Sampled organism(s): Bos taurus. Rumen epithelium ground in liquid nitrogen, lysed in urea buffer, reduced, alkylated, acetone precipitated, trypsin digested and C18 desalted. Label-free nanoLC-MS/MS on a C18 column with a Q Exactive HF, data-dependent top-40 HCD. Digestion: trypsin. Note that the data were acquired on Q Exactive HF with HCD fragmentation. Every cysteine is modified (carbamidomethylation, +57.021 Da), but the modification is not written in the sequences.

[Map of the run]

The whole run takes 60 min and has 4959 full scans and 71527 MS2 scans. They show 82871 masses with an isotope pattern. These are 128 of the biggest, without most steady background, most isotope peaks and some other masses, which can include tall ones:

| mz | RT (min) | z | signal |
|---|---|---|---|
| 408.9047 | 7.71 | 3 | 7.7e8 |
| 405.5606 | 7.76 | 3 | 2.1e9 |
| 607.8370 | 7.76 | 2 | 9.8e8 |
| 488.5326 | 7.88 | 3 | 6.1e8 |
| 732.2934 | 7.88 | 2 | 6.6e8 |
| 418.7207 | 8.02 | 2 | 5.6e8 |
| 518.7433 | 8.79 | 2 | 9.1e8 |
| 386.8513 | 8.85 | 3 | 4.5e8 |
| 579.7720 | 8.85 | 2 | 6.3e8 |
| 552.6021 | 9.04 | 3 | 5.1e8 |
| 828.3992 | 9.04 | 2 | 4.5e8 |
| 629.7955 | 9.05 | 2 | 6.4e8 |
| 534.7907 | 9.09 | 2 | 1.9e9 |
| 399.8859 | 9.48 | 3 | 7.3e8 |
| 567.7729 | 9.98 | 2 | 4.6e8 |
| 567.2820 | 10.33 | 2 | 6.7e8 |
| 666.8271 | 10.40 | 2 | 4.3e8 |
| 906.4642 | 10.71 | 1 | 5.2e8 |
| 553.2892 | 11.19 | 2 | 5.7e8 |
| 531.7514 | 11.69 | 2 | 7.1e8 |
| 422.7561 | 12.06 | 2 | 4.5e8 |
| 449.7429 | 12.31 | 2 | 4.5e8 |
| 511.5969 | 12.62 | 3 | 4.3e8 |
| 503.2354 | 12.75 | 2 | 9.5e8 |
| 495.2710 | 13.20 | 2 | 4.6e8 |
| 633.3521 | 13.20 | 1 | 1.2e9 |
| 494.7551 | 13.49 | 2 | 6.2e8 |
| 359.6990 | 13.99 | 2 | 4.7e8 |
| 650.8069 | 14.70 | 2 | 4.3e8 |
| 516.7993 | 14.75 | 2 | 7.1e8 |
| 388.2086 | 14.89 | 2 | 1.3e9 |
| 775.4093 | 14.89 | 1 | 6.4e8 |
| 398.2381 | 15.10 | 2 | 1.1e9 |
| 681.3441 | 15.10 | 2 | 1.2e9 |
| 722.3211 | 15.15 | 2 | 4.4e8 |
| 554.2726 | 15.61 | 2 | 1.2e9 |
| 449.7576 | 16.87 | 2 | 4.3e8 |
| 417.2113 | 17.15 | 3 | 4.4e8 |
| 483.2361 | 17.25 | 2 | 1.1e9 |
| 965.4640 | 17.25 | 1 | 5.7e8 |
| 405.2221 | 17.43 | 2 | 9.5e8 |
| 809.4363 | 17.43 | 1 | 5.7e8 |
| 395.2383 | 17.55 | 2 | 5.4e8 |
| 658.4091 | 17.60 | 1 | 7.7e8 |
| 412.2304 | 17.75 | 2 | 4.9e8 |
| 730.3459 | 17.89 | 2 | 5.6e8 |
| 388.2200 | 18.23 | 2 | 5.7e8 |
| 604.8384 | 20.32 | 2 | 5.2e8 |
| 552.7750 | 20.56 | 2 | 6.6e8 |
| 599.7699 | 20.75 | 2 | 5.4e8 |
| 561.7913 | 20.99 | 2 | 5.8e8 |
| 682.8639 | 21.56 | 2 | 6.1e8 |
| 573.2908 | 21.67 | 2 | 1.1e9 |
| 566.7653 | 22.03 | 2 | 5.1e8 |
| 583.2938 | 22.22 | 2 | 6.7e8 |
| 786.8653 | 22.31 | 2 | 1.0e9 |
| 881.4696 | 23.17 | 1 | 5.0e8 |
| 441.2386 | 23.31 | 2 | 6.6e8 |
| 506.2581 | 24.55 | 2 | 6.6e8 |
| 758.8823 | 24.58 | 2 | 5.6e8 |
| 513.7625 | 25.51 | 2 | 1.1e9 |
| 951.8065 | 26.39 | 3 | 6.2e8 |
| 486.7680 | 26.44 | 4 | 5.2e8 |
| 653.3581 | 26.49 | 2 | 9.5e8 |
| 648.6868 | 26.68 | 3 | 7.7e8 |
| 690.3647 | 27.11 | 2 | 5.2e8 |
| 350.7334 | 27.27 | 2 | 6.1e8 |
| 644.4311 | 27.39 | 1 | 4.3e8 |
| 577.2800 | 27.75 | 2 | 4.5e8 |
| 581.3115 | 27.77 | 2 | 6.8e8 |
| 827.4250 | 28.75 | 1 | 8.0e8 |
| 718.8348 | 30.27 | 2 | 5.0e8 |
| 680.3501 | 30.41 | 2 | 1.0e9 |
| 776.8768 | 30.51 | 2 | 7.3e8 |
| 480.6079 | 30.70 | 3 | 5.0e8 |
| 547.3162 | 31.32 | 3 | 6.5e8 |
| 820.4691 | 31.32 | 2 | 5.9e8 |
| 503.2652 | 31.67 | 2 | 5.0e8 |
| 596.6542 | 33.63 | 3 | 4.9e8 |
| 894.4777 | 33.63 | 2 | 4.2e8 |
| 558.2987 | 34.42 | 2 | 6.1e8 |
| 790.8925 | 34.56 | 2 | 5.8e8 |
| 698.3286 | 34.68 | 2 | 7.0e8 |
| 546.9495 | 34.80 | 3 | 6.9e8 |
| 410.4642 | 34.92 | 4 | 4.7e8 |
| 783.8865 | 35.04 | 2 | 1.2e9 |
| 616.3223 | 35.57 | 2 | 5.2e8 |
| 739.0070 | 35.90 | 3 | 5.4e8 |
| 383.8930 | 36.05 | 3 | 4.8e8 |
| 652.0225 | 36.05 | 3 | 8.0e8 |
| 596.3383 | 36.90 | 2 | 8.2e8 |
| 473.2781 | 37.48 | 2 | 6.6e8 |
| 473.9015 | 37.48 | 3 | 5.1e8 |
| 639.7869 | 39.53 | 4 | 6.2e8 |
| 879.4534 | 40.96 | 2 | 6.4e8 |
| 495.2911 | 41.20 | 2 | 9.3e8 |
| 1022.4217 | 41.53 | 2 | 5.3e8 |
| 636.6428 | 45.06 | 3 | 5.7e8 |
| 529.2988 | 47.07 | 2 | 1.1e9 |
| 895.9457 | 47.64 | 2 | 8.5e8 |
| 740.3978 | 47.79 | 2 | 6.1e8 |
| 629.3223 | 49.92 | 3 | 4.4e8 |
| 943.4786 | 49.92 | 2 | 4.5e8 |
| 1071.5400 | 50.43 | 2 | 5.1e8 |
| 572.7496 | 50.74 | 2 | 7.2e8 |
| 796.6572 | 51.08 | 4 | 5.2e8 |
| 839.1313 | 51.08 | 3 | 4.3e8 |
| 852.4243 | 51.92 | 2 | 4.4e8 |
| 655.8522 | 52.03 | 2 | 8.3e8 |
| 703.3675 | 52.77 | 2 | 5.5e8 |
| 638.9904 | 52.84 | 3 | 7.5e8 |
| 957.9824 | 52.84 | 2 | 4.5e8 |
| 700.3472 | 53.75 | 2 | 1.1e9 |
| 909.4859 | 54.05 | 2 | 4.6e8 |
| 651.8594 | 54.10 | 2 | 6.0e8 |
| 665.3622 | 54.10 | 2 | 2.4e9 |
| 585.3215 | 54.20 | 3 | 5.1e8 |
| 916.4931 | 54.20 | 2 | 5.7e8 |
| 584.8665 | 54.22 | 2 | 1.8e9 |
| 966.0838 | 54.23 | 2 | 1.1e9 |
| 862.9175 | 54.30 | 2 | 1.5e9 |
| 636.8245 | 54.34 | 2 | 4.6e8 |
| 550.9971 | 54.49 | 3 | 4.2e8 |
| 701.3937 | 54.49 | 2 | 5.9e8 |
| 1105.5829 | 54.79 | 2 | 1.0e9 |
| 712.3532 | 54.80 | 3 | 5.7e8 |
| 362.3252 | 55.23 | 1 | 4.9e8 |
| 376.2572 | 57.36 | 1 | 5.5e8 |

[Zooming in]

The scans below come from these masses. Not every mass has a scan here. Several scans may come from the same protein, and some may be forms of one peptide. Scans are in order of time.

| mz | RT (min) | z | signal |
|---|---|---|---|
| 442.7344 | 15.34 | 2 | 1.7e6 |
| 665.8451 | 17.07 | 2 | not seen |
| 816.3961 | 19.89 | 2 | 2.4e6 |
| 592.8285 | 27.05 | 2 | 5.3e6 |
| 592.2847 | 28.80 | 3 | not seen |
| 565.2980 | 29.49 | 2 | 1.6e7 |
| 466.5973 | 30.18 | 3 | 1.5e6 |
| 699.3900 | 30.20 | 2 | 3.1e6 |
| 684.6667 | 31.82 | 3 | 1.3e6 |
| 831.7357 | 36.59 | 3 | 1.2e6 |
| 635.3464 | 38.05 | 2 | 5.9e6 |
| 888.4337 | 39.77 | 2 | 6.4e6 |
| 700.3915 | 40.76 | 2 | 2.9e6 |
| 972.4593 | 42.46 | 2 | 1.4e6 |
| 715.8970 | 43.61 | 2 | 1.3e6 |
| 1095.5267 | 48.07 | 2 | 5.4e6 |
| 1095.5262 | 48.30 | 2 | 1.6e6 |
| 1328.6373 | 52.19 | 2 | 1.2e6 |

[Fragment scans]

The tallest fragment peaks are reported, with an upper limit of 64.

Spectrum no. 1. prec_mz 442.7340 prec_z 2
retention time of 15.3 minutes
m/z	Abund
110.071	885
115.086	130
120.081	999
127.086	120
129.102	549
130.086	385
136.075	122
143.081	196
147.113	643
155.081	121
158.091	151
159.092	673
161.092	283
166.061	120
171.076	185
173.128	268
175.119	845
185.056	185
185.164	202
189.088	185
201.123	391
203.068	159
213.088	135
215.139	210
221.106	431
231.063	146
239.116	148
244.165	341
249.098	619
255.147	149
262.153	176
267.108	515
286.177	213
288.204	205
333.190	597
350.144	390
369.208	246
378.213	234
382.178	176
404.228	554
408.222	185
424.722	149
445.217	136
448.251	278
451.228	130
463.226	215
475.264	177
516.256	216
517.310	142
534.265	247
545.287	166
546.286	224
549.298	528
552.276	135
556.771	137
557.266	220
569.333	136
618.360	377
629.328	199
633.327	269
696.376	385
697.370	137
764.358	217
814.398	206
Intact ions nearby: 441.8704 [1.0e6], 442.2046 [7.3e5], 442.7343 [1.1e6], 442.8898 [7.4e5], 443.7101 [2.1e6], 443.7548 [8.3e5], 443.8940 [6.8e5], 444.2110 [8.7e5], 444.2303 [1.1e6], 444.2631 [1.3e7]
Call: EHTLAWK (confidence 99%)
Fragment matches:
147.113	y1
333.190	y2
404.228	y3
517.310	y4
618.360	y5
378.213	y6^2+
267.108	b2
552.276	b5
129.102	y1-H2O
130.086	y1-NH3
369.208	y6-H2O^2+
249.098	b2-H2O
350.144	b3-H2O
463.226	b4-H2O
534.265	b5-H2O
239.116	a2
286.177	internal-TLA
110.071	imm H
159.092	imm W

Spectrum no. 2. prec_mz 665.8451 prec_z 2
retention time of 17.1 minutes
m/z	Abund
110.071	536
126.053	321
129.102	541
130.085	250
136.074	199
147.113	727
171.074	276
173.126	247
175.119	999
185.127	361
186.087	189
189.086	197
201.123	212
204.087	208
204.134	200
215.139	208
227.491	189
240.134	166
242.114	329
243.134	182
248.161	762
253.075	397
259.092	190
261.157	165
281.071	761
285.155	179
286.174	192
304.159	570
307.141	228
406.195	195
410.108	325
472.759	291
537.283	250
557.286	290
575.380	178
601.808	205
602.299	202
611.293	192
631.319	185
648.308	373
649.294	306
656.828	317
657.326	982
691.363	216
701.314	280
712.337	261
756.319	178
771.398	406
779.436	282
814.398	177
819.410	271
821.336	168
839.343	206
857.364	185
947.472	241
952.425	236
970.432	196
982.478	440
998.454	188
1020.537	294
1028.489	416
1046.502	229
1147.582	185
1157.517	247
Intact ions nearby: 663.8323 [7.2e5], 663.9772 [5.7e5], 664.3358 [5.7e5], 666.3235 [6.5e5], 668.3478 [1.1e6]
Call: ESSTDHVTLITK (confidence 90%)
Fragment matches:
147.113	y1
248.161	y2
575.380	y5
756.319	b7
857.364	b8
129.102	y1-H2O
130.085	y1-NH3
189.086	a2
657.326	parent-NH3^2+
110.071	imm H

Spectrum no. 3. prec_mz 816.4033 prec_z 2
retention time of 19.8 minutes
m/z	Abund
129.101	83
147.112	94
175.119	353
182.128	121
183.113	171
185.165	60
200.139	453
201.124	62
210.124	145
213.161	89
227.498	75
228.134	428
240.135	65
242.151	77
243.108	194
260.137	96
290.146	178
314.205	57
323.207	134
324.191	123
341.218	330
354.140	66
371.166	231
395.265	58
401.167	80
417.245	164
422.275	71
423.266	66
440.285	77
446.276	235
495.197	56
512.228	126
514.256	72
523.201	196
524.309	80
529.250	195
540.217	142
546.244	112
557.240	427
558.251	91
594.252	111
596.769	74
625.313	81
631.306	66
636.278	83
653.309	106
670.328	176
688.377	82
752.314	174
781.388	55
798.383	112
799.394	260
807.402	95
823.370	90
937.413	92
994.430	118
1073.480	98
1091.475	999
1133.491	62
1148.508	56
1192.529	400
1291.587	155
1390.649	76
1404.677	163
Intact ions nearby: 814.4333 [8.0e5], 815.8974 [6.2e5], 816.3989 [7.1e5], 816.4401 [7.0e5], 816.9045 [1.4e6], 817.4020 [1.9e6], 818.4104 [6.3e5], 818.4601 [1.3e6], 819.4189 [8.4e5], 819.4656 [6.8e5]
Call: QVLVTPGNAGTACSEK (confidence 99%)
Fragment matches:
147.112	y1
594.252	y5
752.314	y7
823.370	y8
937.413	y9
994.430	y10
1091.475	y11
546.244	y11^2+
1192.529	y12
596.769	y12^2+
1291.587	y13
1404.677	y14
228.134	b2
341.218	b3
440.285	b4
129.101	y1-H2O
1073.480	y11-H2O
210.124	b2-H2O
323.207	b3-H2O
324.191	b3-NH3
422.275	b4-H2O
423.266	b4-NH3
524.309	b5-NH3
200.139	a2
807.402	parent-H2O^2+
183.113	internal-VT-H2O
185.165	internal-VL-CO
201.124	internal-VT
213.161	internal-VL
243.108	internal-GNA
314.205	internal-LVT

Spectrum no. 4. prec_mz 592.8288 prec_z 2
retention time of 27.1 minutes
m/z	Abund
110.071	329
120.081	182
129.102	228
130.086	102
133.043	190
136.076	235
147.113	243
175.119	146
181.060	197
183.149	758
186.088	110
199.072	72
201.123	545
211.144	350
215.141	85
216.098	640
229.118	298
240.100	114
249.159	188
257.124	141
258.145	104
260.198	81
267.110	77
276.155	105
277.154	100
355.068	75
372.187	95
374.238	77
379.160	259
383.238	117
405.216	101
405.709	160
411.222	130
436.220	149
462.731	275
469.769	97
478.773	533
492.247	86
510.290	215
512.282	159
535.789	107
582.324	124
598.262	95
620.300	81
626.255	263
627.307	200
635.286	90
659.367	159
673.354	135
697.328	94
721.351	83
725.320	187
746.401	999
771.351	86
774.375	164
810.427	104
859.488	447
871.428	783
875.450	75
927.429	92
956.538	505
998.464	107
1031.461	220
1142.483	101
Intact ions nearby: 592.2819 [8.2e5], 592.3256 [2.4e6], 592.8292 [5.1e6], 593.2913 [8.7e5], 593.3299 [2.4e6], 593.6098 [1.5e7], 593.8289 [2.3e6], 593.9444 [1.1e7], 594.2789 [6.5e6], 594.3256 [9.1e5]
Call: VEPLSGNLVEK (confidence 99%)
Fragment matches:
147.113	y1
276.155	y2
659.367	y6
746.401	y7
859.488	y8
956.538	y9
478.773	y9^2+
229.118	b2
810.427	b8
129.102	y1-H2O
130.086	y1-NH3
258.145	y2-H2O
469.769	y9-H2O^2+
201.123	a2
372.187	internal-LSGN
582.324	internal-PLSGNL

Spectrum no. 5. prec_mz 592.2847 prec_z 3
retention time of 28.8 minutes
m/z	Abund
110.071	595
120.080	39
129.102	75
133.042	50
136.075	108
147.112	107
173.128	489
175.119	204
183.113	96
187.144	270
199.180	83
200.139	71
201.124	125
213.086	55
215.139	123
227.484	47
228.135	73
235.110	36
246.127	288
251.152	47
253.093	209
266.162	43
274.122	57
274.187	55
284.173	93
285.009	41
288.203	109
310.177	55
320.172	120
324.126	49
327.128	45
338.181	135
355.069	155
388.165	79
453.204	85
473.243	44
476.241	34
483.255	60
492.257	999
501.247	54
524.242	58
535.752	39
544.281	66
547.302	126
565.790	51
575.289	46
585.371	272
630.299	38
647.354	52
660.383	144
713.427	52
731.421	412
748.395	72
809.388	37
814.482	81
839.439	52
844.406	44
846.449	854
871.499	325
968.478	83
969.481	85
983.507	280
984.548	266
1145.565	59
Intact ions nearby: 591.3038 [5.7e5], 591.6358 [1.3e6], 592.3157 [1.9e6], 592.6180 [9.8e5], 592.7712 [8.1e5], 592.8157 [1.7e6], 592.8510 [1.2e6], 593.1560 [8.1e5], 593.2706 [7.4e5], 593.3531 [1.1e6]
Call: CINLEPDNATTYVHK (confidence 99%)
Fragment matches:
147.112	y1
284.173	y2
647.354	y5
748.395	y6
1145.565	y10
274.122	b2
388.165	b3
501.247	b4
630.299	b5
129.102	y1-H2O
266.162	y2-H2O
133.042	a1
246.127	a2
110.071	imm H
136.075	imm Y
Another precursor seems to contribute: VTLGTQPTVLR, charge 2, m/z 592.85; its peaks: y1 175.119, b2 201.124, y2 288.203, y5 585.371, y6 713.427, y7 814.482, y8 871.499

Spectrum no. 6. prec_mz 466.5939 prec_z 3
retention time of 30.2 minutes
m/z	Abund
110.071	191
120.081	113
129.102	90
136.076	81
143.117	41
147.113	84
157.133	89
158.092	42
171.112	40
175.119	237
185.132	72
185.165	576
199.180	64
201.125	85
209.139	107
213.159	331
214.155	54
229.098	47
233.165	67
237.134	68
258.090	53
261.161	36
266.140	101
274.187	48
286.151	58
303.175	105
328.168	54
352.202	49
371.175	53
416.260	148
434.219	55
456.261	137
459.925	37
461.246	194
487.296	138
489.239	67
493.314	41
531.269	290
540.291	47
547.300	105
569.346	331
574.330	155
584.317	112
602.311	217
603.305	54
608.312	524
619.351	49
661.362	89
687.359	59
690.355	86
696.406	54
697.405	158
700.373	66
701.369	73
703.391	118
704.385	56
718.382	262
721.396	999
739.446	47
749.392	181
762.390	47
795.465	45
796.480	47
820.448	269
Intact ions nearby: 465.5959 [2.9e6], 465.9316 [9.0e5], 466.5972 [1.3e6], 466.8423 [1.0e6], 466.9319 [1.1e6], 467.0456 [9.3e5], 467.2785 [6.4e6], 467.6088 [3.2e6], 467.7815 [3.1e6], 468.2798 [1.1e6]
Call: KVVPCLVAPMAGR (confidence 99%)
Fragment matches:
175.119	y1
303.175	y3
434.219	y4
531.269	y5
266.140	y5^2+
602.311	y6
701.369	y7
584.317	b5
697.405	b6
796.480	b7
158.092	y1-NH3
286.151	y3-NH3
Another precursor seems to contribute: KPMVILGSSALQR, charge 3, m/z 467.28; its peaks: y3 416.260, b4 456.261, y4 487.296, b5 569.346, y5 574.330, y6 661.362, y7 718.382

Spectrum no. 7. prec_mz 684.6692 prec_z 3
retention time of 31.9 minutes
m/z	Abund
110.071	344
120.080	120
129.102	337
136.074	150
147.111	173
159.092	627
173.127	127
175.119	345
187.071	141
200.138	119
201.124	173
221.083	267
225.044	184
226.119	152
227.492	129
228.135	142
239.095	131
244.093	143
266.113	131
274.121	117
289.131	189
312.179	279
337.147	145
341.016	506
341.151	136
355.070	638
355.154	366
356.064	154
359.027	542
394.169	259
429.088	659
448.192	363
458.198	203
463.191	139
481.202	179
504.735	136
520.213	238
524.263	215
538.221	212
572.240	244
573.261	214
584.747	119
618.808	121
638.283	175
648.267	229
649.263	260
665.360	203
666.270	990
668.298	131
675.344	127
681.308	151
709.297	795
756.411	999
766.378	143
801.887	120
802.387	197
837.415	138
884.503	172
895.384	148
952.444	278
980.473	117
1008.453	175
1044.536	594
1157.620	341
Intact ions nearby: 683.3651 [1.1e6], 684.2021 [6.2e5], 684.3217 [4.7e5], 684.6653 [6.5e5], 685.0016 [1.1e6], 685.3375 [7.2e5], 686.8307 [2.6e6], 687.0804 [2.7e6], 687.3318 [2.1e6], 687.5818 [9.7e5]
Call: RGEDNHWICKPWNLAR (confidence 99%)
Fragment matches:
175.119	y1
756.411	y6
884.503	y7
1044.536	y8
1157.620	y9
458.198	b4
572.240	b5
709.297	b6
355.154	b6^2+
895.384	b7
448.192	b7^2+
1008.453	b8
504.735	b8^2+
584.747	b9^2+
681.308	a6
110.071	imm H
159.092	imm W

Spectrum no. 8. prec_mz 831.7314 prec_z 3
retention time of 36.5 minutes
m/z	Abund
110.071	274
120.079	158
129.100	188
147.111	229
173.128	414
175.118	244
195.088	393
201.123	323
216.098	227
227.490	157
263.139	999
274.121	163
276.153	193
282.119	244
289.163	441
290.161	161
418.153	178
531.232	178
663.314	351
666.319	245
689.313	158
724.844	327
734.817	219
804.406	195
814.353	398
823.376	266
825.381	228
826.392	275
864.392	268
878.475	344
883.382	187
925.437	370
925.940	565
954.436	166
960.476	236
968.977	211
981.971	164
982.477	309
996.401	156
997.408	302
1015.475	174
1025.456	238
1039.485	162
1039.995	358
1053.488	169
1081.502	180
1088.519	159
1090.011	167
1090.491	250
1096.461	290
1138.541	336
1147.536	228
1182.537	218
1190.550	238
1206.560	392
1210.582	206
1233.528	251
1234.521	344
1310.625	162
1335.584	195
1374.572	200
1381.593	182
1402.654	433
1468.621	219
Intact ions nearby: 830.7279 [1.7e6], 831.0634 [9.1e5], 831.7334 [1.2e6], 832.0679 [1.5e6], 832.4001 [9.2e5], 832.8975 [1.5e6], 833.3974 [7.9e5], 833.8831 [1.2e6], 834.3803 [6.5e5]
Call: ISNTDISISDHTALAQFCKDEK (confidence 99%)
Fragment matches:
147.111	y1
276.153	y2
826.392	y6
954.436	y7
1025.456	y8
1138.541	y9
1310.625	y11
825.381	y14^2+
925.437	y16^2+
981.971	y17^2+
1039.485	y18^2+
1090.011	y19^2+
1190.550	y21^2+
201.123	b2
531.232	b5
129.100	y1-H2O
1081.502	y19-NH3^2+
173.128	a2
418.153	internal-SNTD
110.071	imm H
120.079	imm F
925.940	y16^2+ isotope
982.477	y17^2+ isotope
1039.995	y18^2+ isotope

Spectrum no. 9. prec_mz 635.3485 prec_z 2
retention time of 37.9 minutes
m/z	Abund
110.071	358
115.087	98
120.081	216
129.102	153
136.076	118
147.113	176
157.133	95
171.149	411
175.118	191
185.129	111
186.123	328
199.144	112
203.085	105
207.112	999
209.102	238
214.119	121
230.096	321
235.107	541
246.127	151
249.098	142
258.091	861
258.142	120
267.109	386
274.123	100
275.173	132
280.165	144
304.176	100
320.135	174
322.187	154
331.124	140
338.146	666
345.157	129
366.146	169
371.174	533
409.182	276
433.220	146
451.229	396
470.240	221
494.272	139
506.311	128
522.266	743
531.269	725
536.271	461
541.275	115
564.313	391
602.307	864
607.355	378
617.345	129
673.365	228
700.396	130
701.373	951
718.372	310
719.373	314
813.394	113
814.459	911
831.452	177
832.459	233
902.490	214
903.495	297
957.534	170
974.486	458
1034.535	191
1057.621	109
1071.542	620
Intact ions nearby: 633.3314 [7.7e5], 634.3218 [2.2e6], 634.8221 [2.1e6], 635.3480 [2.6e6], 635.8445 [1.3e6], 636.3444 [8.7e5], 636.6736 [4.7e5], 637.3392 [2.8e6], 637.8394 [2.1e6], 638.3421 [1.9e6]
Against scan 6, the neutral mass is about 128.08 Da lighter. The peaks in common include that scan's y1, y5, y6 and y7.
Call: VVPCLVAPMAGR (confidence 90%)
Fragment matches:
175.118	y1
531.269	y5
602.307	y6
701.373	y7
814.459	y8
974.486	y9
1071.542	y10
536.271	y10^2+
199.144	b2
171.149	a2
371.174	internal-PCL
470.240	internal-VPCL
541.275	internal-PCLVA

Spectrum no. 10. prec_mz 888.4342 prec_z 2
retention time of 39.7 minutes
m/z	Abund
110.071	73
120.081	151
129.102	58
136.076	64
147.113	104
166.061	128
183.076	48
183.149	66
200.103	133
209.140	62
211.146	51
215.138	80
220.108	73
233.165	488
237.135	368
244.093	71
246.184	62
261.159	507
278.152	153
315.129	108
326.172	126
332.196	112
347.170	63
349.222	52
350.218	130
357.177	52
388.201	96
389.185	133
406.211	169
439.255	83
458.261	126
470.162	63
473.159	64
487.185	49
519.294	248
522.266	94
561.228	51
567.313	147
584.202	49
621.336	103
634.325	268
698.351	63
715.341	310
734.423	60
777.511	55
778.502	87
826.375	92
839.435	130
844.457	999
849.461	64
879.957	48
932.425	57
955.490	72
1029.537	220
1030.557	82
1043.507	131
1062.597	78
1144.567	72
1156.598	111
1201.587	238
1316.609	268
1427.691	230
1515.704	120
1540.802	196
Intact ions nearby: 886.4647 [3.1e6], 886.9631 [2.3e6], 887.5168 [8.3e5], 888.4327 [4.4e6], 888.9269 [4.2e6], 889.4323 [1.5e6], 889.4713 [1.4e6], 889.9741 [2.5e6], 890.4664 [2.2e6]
Call: IFAQDGDGQPIDIQMK (confidence 99%)
Fragment matches:
147.113	y1
278.152	y2
406.211	y3
519.294	y4
634.325	y5
844.457	y7
1029.537	y9
1144.567	y10
1201.587	y11
1316.609	y12
1515.704	y14
261.159	b2
332.196	b3
129.102	y1-H2O
388.201	y3-H2O
389.185	y3-NH3
955.490	y8-NH3
233.165	a2
200.103	internal-AQ
244.093	internal-QD
315.129	internal-AQD
326.172	internal-PID
347.170	internal-FAQ
357.177	internal-DIQ
439.255	internal-PIDI
567.313	internal-PIDIQ
698.351	internal-PIDIQM
120.081	imm F

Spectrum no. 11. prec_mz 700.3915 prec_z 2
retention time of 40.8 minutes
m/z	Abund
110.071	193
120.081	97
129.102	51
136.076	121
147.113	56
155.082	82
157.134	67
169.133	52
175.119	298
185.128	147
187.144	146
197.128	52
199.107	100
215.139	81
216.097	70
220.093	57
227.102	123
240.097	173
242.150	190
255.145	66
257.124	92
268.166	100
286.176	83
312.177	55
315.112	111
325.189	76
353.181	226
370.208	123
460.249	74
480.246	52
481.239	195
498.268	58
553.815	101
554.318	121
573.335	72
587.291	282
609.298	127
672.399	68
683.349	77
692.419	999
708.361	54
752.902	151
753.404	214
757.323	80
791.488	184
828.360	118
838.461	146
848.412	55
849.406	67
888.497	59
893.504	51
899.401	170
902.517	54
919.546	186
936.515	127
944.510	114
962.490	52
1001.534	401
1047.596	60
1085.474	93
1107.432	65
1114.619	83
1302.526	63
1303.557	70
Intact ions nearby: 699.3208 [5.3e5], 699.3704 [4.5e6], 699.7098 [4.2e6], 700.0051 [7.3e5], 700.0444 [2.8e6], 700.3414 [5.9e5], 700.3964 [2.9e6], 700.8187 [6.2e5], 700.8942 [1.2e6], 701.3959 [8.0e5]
Call: QQLQ[-17.0265]QVPGLLHR (confidence 50%); else QQLQQ[-17.0265]VPGLLHR (confidence 20%); else other (confidence 30%)
Fragment matches for the leading candidate:
175.119	y1
312.177	y2
692.419	y6
791.488	y7
919.546	y8
257.124	b2
370.208	b3
481.239	b4
609.298	b5
708.361	b6
902.517	y8-NH3
240.097	b2-NH3
353.181	b3-NH3
268.166	internal-PGL
325.189	internal-QVP
110.071	imm H

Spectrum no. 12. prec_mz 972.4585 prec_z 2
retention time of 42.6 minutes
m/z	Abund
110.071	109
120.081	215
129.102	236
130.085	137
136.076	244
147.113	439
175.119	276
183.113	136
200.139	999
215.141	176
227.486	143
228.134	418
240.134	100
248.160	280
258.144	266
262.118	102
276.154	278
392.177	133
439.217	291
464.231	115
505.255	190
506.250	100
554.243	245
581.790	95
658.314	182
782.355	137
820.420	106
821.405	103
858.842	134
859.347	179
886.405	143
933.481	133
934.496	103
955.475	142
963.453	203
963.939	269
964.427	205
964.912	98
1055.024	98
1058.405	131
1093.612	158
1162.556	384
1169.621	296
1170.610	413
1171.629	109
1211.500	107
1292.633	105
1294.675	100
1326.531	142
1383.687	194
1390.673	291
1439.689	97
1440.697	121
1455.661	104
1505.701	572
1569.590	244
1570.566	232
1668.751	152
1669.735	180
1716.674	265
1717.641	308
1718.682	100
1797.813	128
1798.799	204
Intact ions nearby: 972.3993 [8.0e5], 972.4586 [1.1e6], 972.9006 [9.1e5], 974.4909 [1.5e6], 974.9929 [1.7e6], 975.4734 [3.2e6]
Call: FSNRPFALNDLDDYEK (confidence 99%)
Fragment matches:
147.113	y1
276.154	y2
439.217	y3
554.243	y4
782.355	y6
1439.689	y12
505.255	b4
820.420	b7
933.481	b8
1162.556	b10
581.790	b10^2+
1390.673	b12
1505.701	b13
1668.751	b14
1797.813	b15
129.102	y1-H2O
130.085	y1-NH3
258.144	y2-H2O
963.453	parent-H2O^2+
963.939	parent-NH3^2+
658.314	internal-PFALND
120.081	imm F
136.076	imm Y
1440.697	y12 isotope

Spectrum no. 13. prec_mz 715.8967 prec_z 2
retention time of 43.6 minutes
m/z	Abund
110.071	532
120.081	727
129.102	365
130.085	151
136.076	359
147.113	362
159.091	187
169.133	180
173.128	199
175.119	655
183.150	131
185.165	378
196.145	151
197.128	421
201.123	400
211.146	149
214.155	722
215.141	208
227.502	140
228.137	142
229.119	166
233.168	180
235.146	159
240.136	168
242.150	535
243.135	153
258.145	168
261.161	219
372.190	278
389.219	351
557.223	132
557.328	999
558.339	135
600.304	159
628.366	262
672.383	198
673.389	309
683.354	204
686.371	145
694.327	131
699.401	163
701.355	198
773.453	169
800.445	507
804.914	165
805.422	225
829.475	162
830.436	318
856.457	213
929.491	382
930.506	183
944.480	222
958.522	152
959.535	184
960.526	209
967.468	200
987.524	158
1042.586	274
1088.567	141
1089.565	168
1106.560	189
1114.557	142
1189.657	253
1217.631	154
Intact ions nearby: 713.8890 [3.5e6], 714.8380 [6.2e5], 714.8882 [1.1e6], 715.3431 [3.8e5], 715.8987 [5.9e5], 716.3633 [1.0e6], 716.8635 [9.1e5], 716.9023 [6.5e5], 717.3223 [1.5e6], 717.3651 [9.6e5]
Call: QLFLETAAPAIEK (confidence 99%)
Fragment matches:
147.113	y1
557.328	y5
628.366	y6
699.401	y7
800.445	y8
929.491	y9
1042.586	y10
1189.657	y11
242.150	b2
389.219	b3
129.102	y1-H2O
130.085	y1-NH3
258.145	y2-H2O
372.190	b3-NH3
856.457	b8-H2O
214.155	a2
240.136	internal-AAP
120.081	imm F

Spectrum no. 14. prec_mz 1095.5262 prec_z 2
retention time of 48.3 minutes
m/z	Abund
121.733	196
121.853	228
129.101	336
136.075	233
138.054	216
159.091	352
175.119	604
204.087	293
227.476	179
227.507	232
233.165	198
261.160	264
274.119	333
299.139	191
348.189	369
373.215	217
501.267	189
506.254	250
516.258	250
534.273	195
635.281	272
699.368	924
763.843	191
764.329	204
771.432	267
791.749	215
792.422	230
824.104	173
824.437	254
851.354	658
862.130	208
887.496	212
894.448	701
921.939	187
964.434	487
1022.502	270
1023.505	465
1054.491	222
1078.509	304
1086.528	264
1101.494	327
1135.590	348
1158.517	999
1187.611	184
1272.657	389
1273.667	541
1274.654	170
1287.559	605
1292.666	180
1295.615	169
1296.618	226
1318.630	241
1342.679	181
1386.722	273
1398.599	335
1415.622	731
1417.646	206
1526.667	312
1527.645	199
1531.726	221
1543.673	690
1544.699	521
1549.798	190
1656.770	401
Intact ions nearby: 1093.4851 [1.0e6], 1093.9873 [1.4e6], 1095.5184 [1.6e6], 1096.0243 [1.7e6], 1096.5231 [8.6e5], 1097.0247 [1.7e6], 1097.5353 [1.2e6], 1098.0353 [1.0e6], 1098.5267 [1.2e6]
Call: IFSWLQQEGHLSEEEMAR (confidence 90%)
Fragment matches:
175.119	y1
635.281	y5
764.329	y6
851.354	y7
964.434	y8
1101.494	y9
1158.517	y10
1287.559	y11
1415.622	y12
1543.673	y13
1656.770	y14
921.939	y15^2+
261.160	b2
348.189	b3
534.273	b4
1398.599	y12-NH3
1526.667	y13-NH3
763.843	y13-NH3^2+
516.258	b4-H2O
233.165	a2
1086.528	parent-H2O^2+
274.119	internal-SW
159.091	imm W

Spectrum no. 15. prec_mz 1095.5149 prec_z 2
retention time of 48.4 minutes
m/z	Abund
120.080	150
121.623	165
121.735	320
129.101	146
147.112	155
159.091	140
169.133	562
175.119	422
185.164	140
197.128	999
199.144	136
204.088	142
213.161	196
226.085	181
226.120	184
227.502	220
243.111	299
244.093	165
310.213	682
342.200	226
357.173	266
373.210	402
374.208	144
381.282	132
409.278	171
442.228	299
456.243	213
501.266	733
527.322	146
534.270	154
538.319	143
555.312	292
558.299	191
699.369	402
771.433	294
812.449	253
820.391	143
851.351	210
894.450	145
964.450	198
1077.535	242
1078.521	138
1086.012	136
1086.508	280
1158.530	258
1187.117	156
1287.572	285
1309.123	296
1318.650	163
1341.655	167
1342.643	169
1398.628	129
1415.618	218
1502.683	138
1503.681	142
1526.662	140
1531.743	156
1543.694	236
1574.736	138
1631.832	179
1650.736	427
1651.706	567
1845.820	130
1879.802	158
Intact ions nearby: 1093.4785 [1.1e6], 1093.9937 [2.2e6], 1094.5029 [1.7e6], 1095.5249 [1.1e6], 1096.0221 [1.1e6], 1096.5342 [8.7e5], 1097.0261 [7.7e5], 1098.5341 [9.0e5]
Same precursor as scan 14 and at about the same time. Shared peaks include scan 14's b4, y1, y7, y8, y10, y11, y12 and y13.
Call: IFSWLQQEGHLSEEEMAR (confidence 90%)
Fragment matches:
175.119	y1
851.351	y7
964.450	y8
1158.530	y10
1287.572	y11
1415.618	y12
1543.694	y13
534.270	b4
1526.662	y13-NH3
1086.508	parent-H2O^2+
120.080	imm F
159.091	imm W

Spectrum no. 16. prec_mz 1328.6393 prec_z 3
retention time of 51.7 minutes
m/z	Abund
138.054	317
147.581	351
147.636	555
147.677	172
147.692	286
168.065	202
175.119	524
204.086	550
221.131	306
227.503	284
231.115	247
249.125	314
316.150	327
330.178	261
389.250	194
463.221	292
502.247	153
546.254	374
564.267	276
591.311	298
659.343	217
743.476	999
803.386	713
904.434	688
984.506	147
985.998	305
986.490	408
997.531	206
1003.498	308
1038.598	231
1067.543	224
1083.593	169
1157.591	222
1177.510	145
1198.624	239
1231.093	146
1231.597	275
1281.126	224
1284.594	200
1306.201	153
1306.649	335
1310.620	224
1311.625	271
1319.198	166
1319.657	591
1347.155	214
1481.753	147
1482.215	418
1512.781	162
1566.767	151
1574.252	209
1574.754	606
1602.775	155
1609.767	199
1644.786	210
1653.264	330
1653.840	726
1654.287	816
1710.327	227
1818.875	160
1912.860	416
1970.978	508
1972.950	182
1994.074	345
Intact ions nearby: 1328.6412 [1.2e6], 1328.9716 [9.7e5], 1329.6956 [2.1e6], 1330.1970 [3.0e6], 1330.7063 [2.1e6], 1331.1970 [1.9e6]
Call: FTVDTISAGQGDVMVFVEDPEGNKEEALVTPDSDKNK at M+2 (confidence 90%)
Fragment matches:
389.250	y3
591.311	y5
803.386	y7
904.434	y8
1003.498	y9
502.247	y9^2+
1970.978	y18
985.998	y18^2+
1231.093	y22^2+
1574.252	y29^2+
1609.767	y30^2+
1653.264	y31^2+
249.125	b2
463.221	b4
564.267	b5
986.490	y9-NH3
1644.786	y31-NH3^2+
231.115	b2-H2O
330.178	b3-H2O
546.254	b5-H2O
659.343	b6-H2O
221.131	a2
316.150	internal-TVD
1231.597	y22^2+ isotope
1574.754	y29^2+ isotope

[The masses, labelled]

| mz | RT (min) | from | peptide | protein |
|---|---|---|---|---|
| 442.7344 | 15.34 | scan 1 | EHTLAWK | GART |
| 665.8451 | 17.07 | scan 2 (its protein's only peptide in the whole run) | ESSTDHVTLITK | APCS (rests on one peptide) |
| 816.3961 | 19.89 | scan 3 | QVLVTPGNAGTACSEK | GART |
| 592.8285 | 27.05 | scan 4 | VEPLSGNLVEK | LY6D |
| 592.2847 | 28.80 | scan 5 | CINLEPDNATTYVHK | TOMM70 |
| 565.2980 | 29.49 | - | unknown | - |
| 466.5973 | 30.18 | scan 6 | KVVPCLVAPMAGR | FLNB |
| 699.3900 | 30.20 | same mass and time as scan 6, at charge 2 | KVVPCLVAPMAGR | FLNB |
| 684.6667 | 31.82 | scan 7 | RGEDNHWICKPWNLAR | TTLL12 |
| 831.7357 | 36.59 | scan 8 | ISNTDISISDHTALAQFCKDEK | GART |
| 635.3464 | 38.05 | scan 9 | VVPCLVAPMAGR | FLNB |
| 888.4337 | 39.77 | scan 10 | IFAQDGDGQPIDIQMK | FLNB |
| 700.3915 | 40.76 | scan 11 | QQLQ[-17.0265]QVPGLLHR (only a guess) | TTLL12, if the peptide is right |
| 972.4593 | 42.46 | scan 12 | FSNRPFALNDLDDYEK | TTLL12 |
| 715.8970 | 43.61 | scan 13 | QLFLETAAPAIEK | MRPL41 |
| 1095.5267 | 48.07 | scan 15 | IFSWLQQEGHLSEEEMAR | GART |
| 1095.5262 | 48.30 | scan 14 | IFSWLQQEGHLSEEEMAR | GART |
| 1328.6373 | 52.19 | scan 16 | FTVDTISAGQGDVMVFVEDPEGNKEEALVTPDSDKNK at M+2 | FLNB |

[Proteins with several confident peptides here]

- Scans 1, 3, 8, 14 and 15: 4 peptides of Trifunctional purine biosynthetic protein adenosine-3 (GART, Q59A32). These scans cover residues 14-20, 29-66 and 712-729 of its 1010 residues.
- Scans 6, 9, 10 and 16: 4 peptides of Filamin B (FLNB, E1BKX7). These scans cover residues 277-313, 682-697 and 987-999 of its 2633 residues.
- Scans 7 and 12: 2 peptides of Tubulin tyrosine ligase like 12 (TTLL12, Q08E58). These scans cover residues 421-436 and 506-521 of its 655 residues. Scan 11 may belong here too.